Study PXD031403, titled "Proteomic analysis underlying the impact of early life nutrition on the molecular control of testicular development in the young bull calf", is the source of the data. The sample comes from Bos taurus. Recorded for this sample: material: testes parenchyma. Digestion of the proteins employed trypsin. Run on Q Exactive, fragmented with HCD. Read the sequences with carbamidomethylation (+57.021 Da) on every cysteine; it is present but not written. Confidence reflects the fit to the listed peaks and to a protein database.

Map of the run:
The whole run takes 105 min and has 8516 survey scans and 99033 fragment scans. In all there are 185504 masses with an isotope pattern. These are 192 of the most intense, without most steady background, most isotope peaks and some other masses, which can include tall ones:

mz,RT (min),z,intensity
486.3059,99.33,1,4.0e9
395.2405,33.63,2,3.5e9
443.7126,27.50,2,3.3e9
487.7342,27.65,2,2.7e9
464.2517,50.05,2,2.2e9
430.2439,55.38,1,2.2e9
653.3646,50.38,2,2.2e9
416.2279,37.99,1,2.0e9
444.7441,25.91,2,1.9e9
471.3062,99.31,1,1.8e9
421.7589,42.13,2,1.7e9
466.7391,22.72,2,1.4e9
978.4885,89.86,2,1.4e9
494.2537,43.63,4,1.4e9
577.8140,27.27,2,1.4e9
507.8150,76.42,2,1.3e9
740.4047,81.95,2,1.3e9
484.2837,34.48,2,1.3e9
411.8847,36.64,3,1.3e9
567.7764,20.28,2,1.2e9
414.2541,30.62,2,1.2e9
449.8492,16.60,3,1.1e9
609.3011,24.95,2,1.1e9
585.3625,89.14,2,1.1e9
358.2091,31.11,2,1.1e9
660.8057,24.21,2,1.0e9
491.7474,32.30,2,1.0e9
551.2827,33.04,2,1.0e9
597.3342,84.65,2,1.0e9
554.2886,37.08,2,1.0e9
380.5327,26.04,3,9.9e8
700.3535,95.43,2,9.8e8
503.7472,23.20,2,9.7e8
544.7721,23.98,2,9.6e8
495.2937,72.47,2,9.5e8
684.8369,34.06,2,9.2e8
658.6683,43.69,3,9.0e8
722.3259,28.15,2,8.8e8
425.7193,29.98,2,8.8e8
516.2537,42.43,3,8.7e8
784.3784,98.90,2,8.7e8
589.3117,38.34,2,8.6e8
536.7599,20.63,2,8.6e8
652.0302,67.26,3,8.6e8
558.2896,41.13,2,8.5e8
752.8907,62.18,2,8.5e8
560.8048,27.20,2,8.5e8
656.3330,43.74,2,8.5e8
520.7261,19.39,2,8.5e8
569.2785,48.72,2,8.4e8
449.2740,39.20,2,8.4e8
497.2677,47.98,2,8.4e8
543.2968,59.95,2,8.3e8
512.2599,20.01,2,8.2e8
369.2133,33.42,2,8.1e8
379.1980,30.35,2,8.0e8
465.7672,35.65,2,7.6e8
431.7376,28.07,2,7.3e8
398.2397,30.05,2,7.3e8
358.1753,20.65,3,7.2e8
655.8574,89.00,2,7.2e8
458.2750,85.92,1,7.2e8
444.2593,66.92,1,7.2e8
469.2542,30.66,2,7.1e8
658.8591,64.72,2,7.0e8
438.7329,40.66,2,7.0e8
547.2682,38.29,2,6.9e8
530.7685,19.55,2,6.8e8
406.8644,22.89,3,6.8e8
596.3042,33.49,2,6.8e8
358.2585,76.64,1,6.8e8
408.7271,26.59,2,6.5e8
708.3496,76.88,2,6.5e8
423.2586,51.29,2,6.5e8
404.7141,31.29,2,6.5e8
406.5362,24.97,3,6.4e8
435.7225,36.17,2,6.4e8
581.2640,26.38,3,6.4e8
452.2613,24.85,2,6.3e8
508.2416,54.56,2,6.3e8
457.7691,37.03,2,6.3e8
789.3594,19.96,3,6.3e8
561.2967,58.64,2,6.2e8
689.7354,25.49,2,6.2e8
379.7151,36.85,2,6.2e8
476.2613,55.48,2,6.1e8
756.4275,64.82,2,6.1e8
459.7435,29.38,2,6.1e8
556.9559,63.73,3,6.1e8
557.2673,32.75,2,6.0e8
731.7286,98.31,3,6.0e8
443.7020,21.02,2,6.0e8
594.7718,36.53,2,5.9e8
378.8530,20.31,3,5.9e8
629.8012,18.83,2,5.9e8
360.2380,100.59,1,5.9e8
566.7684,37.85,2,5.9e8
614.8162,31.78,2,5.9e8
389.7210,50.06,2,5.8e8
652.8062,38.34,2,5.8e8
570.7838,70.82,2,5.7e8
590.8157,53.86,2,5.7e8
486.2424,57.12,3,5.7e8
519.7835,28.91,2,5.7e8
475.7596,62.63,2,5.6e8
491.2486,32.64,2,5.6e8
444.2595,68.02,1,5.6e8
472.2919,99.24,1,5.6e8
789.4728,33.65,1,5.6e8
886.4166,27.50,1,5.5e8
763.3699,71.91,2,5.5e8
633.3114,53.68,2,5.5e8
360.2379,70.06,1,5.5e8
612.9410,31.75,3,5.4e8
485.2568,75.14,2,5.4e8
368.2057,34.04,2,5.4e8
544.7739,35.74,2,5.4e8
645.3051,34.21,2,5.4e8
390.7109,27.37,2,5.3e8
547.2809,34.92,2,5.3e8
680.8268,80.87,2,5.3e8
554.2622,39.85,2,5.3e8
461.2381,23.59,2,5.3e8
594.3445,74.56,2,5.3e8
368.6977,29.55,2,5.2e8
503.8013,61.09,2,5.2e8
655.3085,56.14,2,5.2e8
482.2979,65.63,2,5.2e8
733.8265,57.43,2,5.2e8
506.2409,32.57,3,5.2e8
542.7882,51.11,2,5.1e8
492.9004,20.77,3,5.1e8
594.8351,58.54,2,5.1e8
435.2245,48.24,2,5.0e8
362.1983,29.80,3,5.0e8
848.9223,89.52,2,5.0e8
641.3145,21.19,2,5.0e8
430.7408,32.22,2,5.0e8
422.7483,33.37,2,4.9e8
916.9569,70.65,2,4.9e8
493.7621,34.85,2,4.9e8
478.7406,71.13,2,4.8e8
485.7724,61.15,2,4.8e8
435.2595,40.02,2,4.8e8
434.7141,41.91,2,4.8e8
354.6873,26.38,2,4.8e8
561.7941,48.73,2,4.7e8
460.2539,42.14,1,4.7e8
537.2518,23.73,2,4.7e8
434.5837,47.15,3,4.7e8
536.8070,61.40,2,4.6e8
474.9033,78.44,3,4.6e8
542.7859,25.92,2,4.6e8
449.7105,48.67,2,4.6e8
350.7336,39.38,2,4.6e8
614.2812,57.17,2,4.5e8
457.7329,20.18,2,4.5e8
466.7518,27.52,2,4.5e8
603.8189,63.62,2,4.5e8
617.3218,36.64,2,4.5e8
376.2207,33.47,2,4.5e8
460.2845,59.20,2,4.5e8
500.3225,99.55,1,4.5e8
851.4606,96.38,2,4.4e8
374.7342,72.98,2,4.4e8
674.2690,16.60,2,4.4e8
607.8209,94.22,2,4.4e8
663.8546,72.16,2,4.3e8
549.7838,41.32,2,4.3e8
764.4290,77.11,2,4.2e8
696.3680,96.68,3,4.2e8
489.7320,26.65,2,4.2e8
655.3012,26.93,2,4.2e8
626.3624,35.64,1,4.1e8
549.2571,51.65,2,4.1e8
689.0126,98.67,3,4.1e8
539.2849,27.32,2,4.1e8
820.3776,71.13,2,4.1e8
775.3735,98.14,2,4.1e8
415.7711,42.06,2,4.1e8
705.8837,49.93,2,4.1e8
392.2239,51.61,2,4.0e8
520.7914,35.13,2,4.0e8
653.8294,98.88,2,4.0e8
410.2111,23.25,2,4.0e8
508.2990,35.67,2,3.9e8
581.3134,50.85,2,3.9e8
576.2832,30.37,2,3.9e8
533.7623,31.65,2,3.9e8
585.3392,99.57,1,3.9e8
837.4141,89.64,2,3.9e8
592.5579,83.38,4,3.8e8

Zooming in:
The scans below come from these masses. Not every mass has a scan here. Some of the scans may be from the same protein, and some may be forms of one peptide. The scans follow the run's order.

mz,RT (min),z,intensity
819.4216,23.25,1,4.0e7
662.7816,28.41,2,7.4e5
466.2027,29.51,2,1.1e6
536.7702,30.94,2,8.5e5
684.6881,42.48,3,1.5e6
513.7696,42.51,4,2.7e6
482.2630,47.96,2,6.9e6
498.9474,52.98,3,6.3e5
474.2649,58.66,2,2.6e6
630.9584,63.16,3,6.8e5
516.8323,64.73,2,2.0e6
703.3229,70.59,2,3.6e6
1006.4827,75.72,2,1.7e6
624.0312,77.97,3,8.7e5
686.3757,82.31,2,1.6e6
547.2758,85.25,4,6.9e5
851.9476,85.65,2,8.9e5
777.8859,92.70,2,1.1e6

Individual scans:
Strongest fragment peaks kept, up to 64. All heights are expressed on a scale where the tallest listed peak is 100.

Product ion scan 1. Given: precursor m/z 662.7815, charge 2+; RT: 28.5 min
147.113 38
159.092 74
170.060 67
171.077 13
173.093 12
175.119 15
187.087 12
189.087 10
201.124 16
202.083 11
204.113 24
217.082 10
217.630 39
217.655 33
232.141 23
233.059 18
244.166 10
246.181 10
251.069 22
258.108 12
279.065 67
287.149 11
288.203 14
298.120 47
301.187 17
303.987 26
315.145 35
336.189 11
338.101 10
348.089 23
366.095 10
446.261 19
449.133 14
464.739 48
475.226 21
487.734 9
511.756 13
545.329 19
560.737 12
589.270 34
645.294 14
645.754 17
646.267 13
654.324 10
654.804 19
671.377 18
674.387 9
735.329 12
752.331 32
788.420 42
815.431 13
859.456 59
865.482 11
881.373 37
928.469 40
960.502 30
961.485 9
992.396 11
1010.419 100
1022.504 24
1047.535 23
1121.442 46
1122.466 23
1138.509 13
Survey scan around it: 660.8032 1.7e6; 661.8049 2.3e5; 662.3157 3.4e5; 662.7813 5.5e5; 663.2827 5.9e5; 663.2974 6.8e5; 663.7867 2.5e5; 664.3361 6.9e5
Peptide: WQEEYNGGEGR - 99%
Protein: protein-tyrosine-phosphatase (PTPRM, E1BPU9)
Matched peaks:
- 175.12: y1+
- 232.14: y2+
- 475.23: y5+
- 589.27: y6+
- 752.33: y7+
- 881.37: y8+
- 1010.42: y9+
- 315.15: b2+
- 1121.44: y10-NH3+
- 560.74: y10-H2O++
- 298.12: b2-NH3+
- 287.15: a2+
- 159.09: immonium W

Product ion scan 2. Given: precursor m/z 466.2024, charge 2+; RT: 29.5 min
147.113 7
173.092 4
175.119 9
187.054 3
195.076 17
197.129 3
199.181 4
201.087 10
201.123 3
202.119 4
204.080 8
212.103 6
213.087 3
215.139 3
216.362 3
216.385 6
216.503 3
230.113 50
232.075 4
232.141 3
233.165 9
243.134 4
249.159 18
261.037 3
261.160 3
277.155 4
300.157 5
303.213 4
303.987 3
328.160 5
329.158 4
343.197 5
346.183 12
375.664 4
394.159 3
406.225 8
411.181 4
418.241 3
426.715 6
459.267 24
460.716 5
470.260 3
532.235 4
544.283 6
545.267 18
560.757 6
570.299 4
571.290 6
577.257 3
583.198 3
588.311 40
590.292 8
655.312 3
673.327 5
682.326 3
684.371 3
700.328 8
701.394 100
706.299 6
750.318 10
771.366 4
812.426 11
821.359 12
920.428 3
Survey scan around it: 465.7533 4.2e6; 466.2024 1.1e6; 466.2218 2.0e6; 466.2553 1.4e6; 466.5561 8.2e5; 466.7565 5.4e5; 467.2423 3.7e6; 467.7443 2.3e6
Peptide: CAEGYGFK - 90%
Protein: protein-tyrosine-phosphatase (PTPRM, E1BPU9)
Matched peaks:
- 147.11: y1+
- 571.29: y5+
- 700.33: y6+
- 771.37: y7+
- 232.08: b2+
- 277.16: y2-NH3+
- 204.08: a2+
Likely interfering peptide: YLAEVACGDDRK (3+, m/z 466.22): y2+ 303.21, y3+ 418.24, y5+ 590.29, y6+ 750.32, y7+ 821.36, y8+ 920.43

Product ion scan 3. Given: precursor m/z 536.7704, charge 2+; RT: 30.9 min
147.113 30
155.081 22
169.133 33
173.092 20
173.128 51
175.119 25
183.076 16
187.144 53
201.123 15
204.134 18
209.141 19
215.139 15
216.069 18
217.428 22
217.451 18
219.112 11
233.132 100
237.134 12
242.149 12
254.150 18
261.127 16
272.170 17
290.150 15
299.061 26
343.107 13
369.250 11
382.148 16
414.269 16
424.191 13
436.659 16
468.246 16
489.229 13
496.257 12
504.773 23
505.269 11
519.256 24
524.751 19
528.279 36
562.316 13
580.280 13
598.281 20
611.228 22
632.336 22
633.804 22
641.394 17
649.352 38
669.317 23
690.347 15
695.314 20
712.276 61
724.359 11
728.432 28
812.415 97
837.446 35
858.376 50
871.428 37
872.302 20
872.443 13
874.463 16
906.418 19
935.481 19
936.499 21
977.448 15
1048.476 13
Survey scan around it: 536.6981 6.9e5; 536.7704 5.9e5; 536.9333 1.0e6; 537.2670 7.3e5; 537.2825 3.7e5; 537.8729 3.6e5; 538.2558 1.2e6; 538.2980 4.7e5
Peptide: M(+15.99)IYSSTNLK - 99%
Protein: RNA-binding protein 27 (RBM27, A0A3Q1NNK5)
Matched peaks:
- 147.11: y1+
- 562.32: y5+
- 649.35: y6+
- 812.42: y7+
- 261.13: b2+
- 424.19: b3+
- 233.13: a2+
- 504.77: parent-CH4SO++
Likely interfering peptide: ATVAAFAASEGHSHPR (3+, m/z 536.94): b2+ 173.09, y1+ 175.12, y2+ 272.17, b7+ 632.34, y6+ 690.35, y8+ 906.42, y9+ 977.45

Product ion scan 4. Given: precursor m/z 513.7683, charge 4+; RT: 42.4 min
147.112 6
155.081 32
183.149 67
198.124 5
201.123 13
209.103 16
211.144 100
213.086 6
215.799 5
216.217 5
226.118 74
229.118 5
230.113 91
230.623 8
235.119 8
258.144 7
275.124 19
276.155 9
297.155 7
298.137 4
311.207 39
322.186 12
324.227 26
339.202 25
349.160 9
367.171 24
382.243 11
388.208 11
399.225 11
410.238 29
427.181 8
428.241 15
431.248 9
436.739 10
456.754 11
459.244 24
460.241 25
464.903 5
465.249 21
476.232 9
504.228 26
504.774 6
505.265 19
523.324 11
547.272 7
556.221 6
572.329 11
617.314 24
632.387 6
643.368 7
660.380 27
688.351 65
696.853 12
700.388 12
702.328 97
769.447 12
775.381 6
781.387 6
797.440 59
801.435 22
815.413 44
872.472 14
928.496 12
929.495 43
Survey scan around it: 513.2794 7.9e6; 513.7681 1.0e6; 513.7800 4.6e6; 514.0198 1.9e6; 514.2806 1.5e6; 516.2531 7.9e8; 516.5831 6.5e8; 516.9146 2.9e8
Peptide: AHILEQHPHTLDLSPSEK - 90%
Protein: Spindlin interactor and repressor of chromatin binding (SPINDOC, A0AAA9TQY3)
Matched peaks:
- 147.11: y1+
- 276.16: y2+
- 460.24: y4+
- 230.62: y4++
- 547.27: y5+
- 775.38: y7+
- 209.10: b2+
- 322.19: b3+
- 696.85: b12++
- 464.90: b12+++
- 258.14: y2-H2O+

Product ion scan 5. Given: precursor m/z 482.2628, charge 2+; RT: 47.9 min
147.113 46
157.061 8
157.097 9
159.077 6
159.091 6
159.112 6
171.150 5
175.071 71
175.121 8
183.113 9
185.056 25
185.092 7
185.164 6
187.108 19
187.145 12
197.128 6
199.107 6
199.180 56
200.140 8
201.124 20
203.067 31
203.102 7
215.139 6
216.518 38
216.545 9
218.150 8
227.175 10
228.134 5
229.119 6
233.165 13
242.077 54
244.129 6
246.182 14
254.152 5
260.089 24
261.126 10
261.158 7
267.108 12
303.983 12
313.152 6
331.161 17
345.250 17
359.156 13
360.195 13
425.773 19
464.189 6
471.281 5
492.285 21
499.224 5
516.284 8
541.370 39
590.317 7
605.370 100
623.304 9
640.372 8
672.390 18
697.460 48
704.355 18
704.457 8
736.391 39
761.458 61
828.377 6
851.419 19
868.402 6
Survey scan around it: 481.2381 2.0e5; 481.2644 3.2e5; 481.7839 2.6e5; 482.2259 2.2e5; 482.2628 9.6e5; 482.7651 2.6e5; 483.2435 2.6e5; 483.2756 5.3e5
Peptide: DSGVLM(+15.99)VVK - 99%
Protein: COX assembly mitochondrial protein homolog (CMC1, Q3SZM6)
Matched peaks:
- 147.11: y1+
- 246.18: y2+
- 345.25: y3+
- 492.29: y4+
- 605.37: y5+
- 761.46: y7+
- 203.07: b2+
- 260.09: b3+
- 359.16: b4+
- 541.37: y5-CH4SO+
- 697.46: y7-CH4SO+
- 185.06: b2-H2O+
- 242.08: b3-H2O+
- 175.07: a2+
- 331.16: a4+
- 157.10: internal GV
- 244.13: internal SGV
- 261.13: internal LM(+15.99)
- 360.20: internal VLM(+15.99)

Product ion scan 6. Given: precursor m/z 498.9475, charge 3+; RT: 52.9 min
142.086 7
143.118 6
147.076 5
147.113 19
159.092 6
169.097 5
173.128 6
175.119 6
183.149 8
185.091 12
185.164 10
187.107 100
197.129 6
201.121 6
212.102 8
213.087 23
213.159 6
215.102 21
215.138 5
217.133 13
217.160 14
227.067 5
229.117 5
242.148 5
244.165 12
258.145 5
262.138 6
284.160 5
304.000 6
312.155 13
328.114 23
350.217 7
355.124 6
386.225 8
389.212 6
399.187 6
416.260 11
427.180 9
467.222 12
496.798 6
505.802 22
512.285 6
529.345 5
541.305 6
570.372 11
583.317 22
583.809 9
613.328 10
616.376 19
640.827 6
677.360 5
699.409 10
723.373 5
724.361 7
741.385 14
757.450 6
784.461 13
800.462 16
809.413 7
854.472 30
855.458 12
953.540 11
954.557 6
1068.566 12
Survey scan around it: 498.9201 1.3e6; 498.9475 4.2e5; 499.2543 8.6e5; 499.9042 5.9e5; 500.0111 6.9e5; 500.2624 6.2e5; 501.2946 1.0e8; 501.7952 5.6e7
Peptide: QNELPLTEAVRPK - 99%
Protein: Synapse-associated protein 1 (SYAP1, G5E547)
Matched peaks:
- 147.11: y1+
- 244.17: y2+
- 570.37: y5+
- 699.41: y6+
- 800.46: y7+
- 505.80: y9++
- 496.80: y9-H2O++
- 355.12: b3-NH3+
- 467.22: b4-H2O+
- 677.36: b6-H2O+

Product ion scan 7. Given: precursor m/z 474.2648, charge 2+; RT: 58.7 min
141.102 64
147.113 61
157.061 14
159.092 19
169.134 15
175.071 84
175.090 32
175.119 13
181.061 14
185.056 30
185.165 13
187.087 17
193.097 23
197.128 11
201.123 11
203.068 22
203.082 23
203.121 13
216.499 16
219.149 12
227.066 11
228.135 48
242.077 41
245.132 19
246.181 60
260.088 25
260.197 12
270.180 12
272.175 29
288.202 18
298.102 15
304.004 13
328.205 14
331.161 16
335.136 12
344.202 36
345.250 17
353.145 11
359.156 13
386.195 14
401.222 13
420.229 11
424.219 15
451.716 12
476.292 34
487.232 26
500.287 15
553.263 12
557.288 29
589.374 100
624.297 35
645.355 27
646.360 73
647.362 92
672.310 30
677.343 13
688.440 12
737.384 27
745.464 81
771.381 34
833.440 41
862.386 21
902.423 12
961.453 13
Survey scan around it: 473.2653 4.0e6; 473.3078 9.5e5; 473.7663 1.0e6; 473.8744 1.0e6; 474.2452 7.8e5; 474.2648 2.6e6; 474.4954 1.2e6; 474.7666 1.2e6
Relative to scan 5, this peptide measures about 16.00 Da lighter. Recurring here: scan 5's b2+, b3+, b4+, y1+, y2+ and y3+. Shifted by that mass: scan 5's y4+ to 476.29, y5+ to 589.37, y7+ to 745.46.
Peptide: DSGVLMVVK - 99%
Protein: COX assembly mitochondrial protein homolog (CMC1, Q3SZM6)
Matched peaks:
- 147.11: y1+
- 246.18: y2+
- 345.25: y3+
- 476.29: y4+
- 589.37: y5+
- 688.44: y6+
- 745.46: y7+
- 203.07: b2+
- 260.09: b3+
- 359.16: b4+
- 185.06: b2-H2O+
- 242.08: b3-H2O+
- 175.07: a2+
- 331.16: a4+
- 270.18: internal GVL
- 344.20: internal VLM
- 401.22: internal GVLM
Likely interfering peptide: EDAMAMVDHCLK (3+, m/z 473.87): y2+ 260.20, y3+ 420.23, y4+ 557.29, y5+ 672.31, y6+ 771.38, y7+ 902.42

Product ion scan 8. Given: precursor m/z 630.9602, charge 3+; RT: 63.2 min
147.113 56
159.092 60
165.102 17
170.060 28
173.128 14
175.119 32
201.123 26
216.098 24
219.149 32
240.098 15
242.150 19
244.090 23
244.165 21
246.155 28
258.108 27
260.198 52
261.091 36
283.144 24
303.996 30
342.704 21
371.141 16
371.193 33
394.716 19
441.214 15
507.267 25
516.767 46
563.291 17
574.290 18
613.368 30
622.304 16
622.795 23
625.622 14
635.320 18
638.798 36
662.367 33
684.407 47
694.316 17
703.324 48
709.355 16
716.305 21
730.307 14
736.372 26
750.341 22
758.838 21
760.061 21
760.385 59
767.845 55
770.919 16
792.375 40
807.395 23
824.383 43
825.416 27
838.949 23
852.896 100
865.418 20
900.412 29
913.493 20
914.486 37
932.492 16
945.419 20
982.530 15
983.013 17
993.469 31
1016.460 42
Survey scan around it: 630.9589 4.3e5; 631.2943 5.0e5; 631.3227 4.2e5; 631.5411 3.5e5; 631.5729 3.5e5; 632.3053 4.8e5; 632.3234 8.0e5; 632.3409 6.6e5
Peptide: WGLEEEDFQPREEAR - 99%
Protein: Endoplasmic reticulum protein SC65 (P3H4, F1MC10)
Matched peaks:
- 175.12: y1+
- 246.16: y2+
- 516.77: y8++
- 638.80: y10++
- 703.32: y11++
- 767.85: y12++
- 824.38: y13++
- 852.90: y14++
- 694.32: b11++
- 758.84: b12++
- 159.09: immonium W

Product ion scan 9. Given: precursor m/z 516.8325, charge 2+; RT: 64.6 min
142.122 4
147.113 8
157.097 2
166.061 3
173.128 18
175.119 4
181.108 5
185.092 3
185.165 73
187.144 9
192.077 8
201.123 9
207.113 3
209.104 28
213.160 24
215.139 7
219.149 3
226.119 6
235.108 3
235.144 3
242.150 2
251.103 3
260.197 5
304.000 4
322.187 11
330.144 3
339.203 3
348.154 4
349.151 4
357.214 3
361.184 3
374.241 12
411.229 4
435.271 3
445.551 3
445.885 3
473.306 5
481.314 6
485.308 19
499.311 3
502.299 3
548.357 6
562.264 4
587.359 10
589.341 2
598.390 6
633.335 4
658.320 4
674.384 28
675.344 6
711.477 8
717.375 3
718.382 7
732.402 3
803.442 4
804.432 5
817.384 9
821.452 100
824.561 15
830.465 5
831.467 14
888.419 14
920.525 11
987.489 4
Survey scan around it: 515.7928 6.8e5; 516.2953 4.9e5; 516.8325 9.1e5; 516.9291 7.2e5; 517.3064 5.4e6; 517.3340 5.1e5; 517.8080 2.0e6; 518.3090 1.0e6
Peptide: AHLLLPQLK - 99%
Protein: protein-tyrosine-phosphatase (PTPRM, E1BPU9)
Matched peaks:
- 147.11: y1+
- 260.20: y2+
- 485.31: y4+
- 598.39: y5+
- 711.48: y6+
- 824.56: y7+
- 481.31: y8++
- 209.10: b2+
- 322.19: b3+
- 435.27: b4+
- 548.36: b5+
- 181.11: a2+
- 339.20: internal LPQ
Likely interfering peptide: LVFSNVNLK (2+, m/z 517.31): b2+ 213.16, y3+ 374.24, y4+ 473.31, y6+ 674.38, y7+ 821.45, y8+ 920.53

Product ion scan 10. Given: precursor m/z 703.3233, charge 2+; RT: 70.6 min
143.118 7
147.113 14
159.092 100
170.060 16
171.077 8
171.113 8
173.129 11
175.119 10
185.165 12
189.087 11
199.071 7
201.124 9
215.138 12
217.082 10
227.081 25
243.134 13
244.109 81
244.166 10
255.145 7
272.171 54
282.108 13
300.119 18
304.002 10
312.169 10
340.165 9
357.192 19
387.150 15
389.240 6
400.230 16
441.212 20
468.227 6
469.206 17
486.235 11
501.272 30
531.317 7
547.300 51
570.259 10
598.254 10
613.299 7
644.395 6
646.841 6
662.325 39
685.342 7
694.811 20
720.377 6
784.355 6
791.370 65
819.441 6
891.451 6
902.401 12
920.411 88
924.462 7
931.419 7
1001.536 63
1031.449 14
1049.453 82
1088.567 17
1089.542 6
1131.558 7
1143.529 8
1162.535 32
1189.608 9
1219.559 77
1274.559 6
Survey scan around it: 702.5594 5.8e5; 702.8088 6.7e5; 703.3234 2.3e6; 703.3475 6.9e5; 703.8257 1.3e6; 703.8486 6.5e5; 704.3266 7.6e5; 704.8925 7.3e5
Peptide: WGLEEEDFQPR - 99%
Protein: Endoplasmic reticulum protein SC65 (P3H4, F1MC10)
Matched peaks:
- 175.12: y1+
- 272.17: y2+
- 400.23: y3+
- 547.30: y4+
- 662.33: y5+
- 791.37: y6+
- 920.41: y7+
- 1049.45: y8+
- 1162.54: y9+
- 1219.56: y10+
- 244.11: b2+
- 357.19: b3+
- 486.24: b4+
- 255.15: y2-NH3+
- 902.40: y7-H2O+
- 1031.45: y8-H2O+
- 468.23: b4-H2O+
- 694.81: parent-NH3++
- 143.12: internal GL-CO
- 171.11: internal GL
- 215.14: internal LE-CO
- 243.13: internal LE
- 159.09: immonium W
Likely interfering peptide: DTTSPMELAALEK (2+, m/z 703.35): y1+ 147.11, b2+ 217.08, y3+ 389.24, y5+ 531.32, y6+ 644.40, y9+ 1001.54, y10+ 1088.57, y11+ 1189.61

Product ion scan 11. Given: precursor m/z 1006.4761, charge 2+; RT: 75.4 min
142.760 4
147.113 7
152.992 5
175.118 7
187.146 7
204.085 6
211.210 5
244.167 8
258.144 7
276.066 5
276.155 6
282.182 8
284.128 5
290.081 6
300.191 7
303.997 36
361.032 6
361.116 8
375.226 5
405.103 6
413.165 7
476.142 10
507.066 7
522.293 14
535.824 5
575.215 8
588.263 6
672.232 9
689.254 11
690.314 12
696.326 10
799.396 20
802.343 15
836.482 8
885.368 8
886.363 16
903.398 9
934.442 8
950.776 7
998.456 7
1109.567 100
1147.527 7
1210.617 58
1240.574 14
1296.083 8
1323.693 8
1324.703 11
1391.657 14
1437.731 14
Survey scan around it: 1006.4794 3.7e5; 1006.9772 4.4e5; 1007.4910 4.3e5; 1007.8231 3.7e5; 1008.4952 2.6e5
Peptide: VDCEANLTPNVGGYFVEK - 99%
Protein: Endoplasmic reticulum protein SC65 (P3H4, F1MC10)
Matched peaks:
- 147.11: y1+
- 276.16: y2+
- 375.23: y3+
- 522.29: y4+
- 799.40: y7+
- 1109.57: y10+
- 1210.62: y11+
- 1323.69: y12+
- 1437.73: y13+
- 575.22: b5+
- 689.25: b6+
- 802.34: b7+
- 903.40: b8+
- 258.14: y2-H2O+
- 672.23: b6-NH3+
- 885.37: b8-H2O+
- 886.36: b8-NH3+
- 276.07: internal DC
- 290.08: internal CE
- 361.12: internal CEA
- 476.14: internal DCEA
- 1324.70: y12+ M+1

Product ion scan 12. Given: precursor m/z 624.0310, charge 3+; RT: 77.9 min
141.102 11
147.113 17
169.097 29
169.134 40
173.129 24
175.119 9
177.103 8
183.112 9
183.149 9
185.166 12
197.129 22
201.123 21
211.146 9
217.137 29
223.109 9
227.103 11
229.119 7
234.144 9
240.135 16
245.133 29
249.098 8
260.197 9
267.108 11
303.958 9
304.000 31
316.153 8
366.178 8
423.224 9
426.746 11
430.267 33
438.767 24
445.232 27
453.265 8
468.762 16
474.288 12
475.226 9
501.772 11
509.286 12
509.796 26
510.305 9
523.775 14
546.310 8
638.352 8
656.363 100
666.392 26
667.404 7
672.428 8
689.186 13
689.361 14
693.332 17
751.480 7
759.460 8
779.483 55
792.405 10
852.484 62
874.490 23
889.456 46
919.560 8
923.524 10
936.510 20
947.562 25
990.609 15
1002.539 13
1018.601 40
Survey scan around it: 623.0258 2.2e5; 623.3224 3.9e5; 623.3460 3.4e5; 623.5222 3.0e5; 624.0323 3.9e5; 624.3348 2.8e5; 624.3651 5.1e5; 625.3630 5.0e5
Peptide: GLRPLELPAAPVPEPVSK - 99%
Protein: Spindlin interactor and repressor of chromatin binding (SPINDOC, A0AAA9TQY3)
Matched peaks:
- 147.11: y1+
- 234.14: y2+
- 430.27: y4+
- 656.36: y6+
- 852.48: y8+
- 426.75: y8++
- 923.52: y9+
- 546.31: y11++
- 666.39: b6+
- 779.48: b7+
- 438.77: b8++
- 947.56: b9+
- 474.29: b9++
- 1018.60: b10+
- 638.35: y6-H2O+
- 453.27: y9-H2O++
- 751.48: a7+
- 990.61: a10+
- 141.10: internal PA-CO
- 169.10: internal PA
- 169.13: internal PV-CO
- 183.15: internal PL-CO
- 197.13: internal PV
- 211.15: internal PL
- 227.10: internal PE
- 240.14: internal PAA
- 423.22: internal PVPE

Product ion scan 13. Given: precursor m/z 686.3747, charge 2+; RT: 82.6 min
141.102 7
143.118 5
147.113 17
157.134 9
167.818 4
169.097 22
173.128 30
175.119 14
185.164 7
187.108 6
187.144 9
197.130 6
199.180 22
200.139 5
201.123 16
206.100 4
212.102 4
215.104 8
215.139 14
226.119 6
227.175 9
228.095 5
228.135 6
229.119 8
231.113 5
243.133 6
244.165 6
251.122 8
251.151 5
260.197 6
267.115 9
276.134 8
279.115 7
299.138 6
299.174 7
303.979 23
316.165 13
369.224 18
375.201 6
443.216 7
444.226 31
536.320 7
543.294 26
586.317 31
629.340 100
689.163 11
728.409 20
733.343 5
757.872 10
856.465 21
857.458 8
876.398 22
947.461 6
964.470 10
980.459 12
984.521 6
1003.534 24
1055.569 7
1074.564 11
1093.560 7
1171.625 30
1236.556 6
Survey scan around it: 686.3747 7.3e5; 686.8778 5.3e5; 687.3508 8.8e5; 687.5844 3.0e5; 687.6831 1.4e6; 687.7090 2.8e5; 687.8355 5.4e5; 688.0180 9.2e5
Peptide: SLPAFQVPYPPR - 99%
Protein: Endoplasmic reticulum protein SC65 (P3H4, F1MC10)
Matched peaks:
- 175.12: y1+
- 369.22: y3+
- 629.34: y5+
- 728.41: y6+
- 856.47: y7+
- 1074.56: y9+
- 1171.63: y10+
- 586.32: y10++
- 201.12: b2+
- 1003.53: b9+
- 173.13: a2+
- 316.17: internal PAF
- 375.20: internal FQV
- 444.23: internal PAFQ
- 543.29: internal PAFQV

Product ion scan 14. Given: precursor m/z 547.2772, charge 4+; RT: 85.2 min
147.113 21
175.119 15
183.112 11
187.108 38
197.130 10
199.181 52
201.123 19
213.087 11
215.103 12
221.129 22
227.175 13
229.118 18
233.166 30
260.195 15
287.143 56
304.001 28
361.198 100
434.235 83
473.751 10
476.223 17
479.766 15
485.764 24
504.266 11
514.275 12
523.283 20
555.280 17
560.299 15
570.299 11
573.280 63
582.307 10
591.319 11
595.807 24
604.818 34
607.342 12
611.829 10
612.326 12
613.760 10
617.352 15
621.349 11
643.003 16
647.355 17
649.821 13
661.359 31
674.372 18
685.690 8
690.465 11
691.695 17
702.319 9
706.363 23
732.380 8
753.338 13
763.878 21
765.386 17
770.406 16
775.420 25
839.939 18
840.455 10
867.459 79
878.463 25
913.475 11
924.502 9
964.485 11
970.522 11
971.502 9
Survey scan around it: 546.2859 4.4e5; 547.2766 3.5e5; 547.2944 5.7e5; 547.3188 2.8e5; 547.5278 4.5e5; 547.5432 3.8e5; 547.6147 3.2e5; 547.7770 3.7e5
Peptide: VPLLHNFHSYLYEPDWR - 99%
Protein: Squalene synthase (FDFT1, Q32KR6)
Matched peaks:
- 175.12: y1+
- 361.20: y2+
- 476.22: y3+
- 573.28: y4+
- 287.14: y4++
- 702.32: y5+
- 197.13: b2+
- 479.77: b8++
- 523.28: b9++
- 604.82: b10++
- 661.36: b11++
- 514.28: b9-H2O++
- 595.81: b10-H2O++

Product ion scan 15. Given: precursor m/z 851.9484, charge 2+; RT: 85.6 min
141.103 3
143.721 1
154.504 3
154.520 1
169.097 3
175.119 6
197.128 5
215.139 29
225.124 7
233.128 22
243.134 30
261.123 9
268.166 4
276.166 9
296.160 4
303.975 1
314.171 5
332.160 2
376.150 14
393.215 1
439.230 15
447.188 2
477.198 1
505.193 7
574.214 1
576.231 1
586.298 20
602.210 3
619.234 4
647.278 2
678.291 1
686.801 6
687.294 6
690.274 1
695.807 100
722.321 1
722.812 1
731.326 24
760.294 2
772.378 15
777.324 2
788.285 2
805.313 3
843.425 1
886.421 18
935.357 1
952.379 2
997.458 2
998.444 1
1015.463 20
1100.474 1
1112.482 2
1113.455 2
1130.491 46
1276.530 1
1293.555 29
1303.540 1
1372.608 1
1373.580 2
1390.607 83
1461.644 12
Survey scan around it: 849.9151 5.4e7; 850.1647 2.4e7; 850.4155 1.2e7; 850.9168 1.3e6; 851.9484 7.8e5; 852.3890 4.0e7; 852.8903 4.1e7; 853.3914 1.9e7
Peptide: unknown
Several fragments fit a peptide of similar m/z: ELAPYDENWFYTR (2+, m/z 852.39): y1+ 175.12, b2+ 243.13, y2+ 276.17, b3+ 314.17, y3+ 439.23, y4+ 586.30, y5+ 772.38, y6+ 886.42, y7+ 1015.46, y8+ 1130.49, y9+ 1293.56, y10+ 1390.61, y11+ 1461.64

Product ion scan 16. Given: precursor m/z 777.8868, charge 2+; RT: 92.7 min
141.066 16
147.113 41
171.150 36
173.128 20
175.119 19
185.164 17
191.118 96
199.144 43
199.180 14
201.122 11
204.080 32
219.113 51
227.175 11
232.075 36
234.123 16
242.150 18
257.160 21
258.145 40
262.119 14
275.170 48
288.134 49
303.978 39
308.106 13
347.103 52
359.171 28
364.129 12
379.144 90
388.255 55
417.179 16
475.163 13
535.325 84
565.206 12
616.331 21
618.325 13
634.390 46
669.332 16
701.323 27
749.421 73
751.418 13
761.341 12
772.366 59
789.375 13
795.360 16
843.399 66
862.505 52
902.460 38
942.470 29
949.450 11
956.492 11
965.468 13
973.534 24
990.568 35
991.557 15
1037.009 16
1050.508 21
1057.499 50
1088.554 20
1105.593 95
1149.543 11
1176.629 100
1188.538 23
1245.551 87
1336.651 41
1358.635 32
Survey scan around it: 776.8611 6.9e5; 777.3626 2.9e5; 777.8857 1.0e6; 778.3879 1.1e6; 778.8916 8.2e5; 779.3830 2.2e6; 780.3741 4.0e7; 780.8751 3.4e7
Peptide: AFCADQLDVFLQK - 99%
Protein: RNA-binding protein 27 (RBM27, A0A3Q1NNK5)
Matched peaks:
- 147.11: y1+
- 275.17: y2+
- 388.26: y3+
- 535.33: y4+
- 634.39: y5+
- 749.42: y6+
- 862.51: y7+
- 990.57: y8+
- 1105.59: y9+
- 1176.63: y10+
- 1336.65: y11+
- 219.11: b2+
- 379.14: b3+
- 565.21: b5+
- 257.16: y2-H2O+
- 258.15: y2-NH3+
- 973.53: y8-NH3+
- 1088.55: y9-NH3+
- 191.12: a2+
- 204.08: internal CA-CO
- 232.08: internal CA
- 242.15: internal QL
- 308.11: internal FC
- 347.10: internal CAD
- 475.16: internal CADQ

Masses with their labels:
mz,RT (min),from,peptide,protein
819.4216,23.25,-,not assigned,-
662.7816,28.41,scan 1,WQEEYNGGEGR,PTPRM
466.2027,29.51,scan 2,CAEGYGFK,PTPRM
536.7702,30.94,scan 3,M(+15.99)IYSSTNLK,RBM27
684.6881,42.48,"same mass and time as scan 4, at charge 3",AHILEQHPHTLDLSPSEK,SPINDOC
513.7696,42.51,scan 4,AHILEQHPHTLDLSPSEK,SPINDOC
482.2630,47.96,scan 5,DSGVLM(+15.99)VVK,CMC1
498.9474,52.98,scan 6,QNELPLTEAVRPK,SYAP1
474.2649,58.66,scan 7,DSGVLMVVK,CMC1
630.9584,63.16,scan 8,WGLEEEDFQPREEAR,P3H4
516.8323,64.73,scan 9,AHLLLPQLK,PTPRM
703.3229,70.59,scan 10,WGLEEEDFQPR,P3H4
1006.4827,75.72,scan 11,VDCEANLTPNVGGYFVEK,P3H4
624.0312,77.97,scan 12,GLRPLELPAAPVPEPVSK,SPINDOC
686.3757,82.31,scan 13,SLPAFQVPYPPR,P3H4
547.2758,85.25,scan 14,VPLLHNFHSYLYEPDWR,FDFT1
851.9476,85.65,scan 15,not assigned,-
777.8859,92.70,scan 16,AFCADQLDVFLQK,RBM27

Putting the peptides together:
- Scans 1, 2 and 9: 3 peptides of protein-tyrosine-phosphatase (PTPRM, E1BPU9). These scans cover residues 82-90, 894-901 and 1390-1400 of its 1468 residues.
- Scans 3 and 16: 2 peptides of RNA-binding protein 27 (RBM27, A0A3Q1NNK5). These scans cover residues 47-59 and 785-793 of its 1068 residues.
- Scans 4 and 12: 2 peptides of Spindlin interactor and repressor of chromatin binding (SPINDOC, A0AAA9TQY3). These scans cover residues 108-125 and 189-206 of its 386 residues.
- Scans 8, 10, 11 and 13: 4 peptides of Endoplasmic reticulum protein SC65 (P3H4, F1MC10). These scans cover residues 127-138, 278-295 and 348-362 of its 442 residues.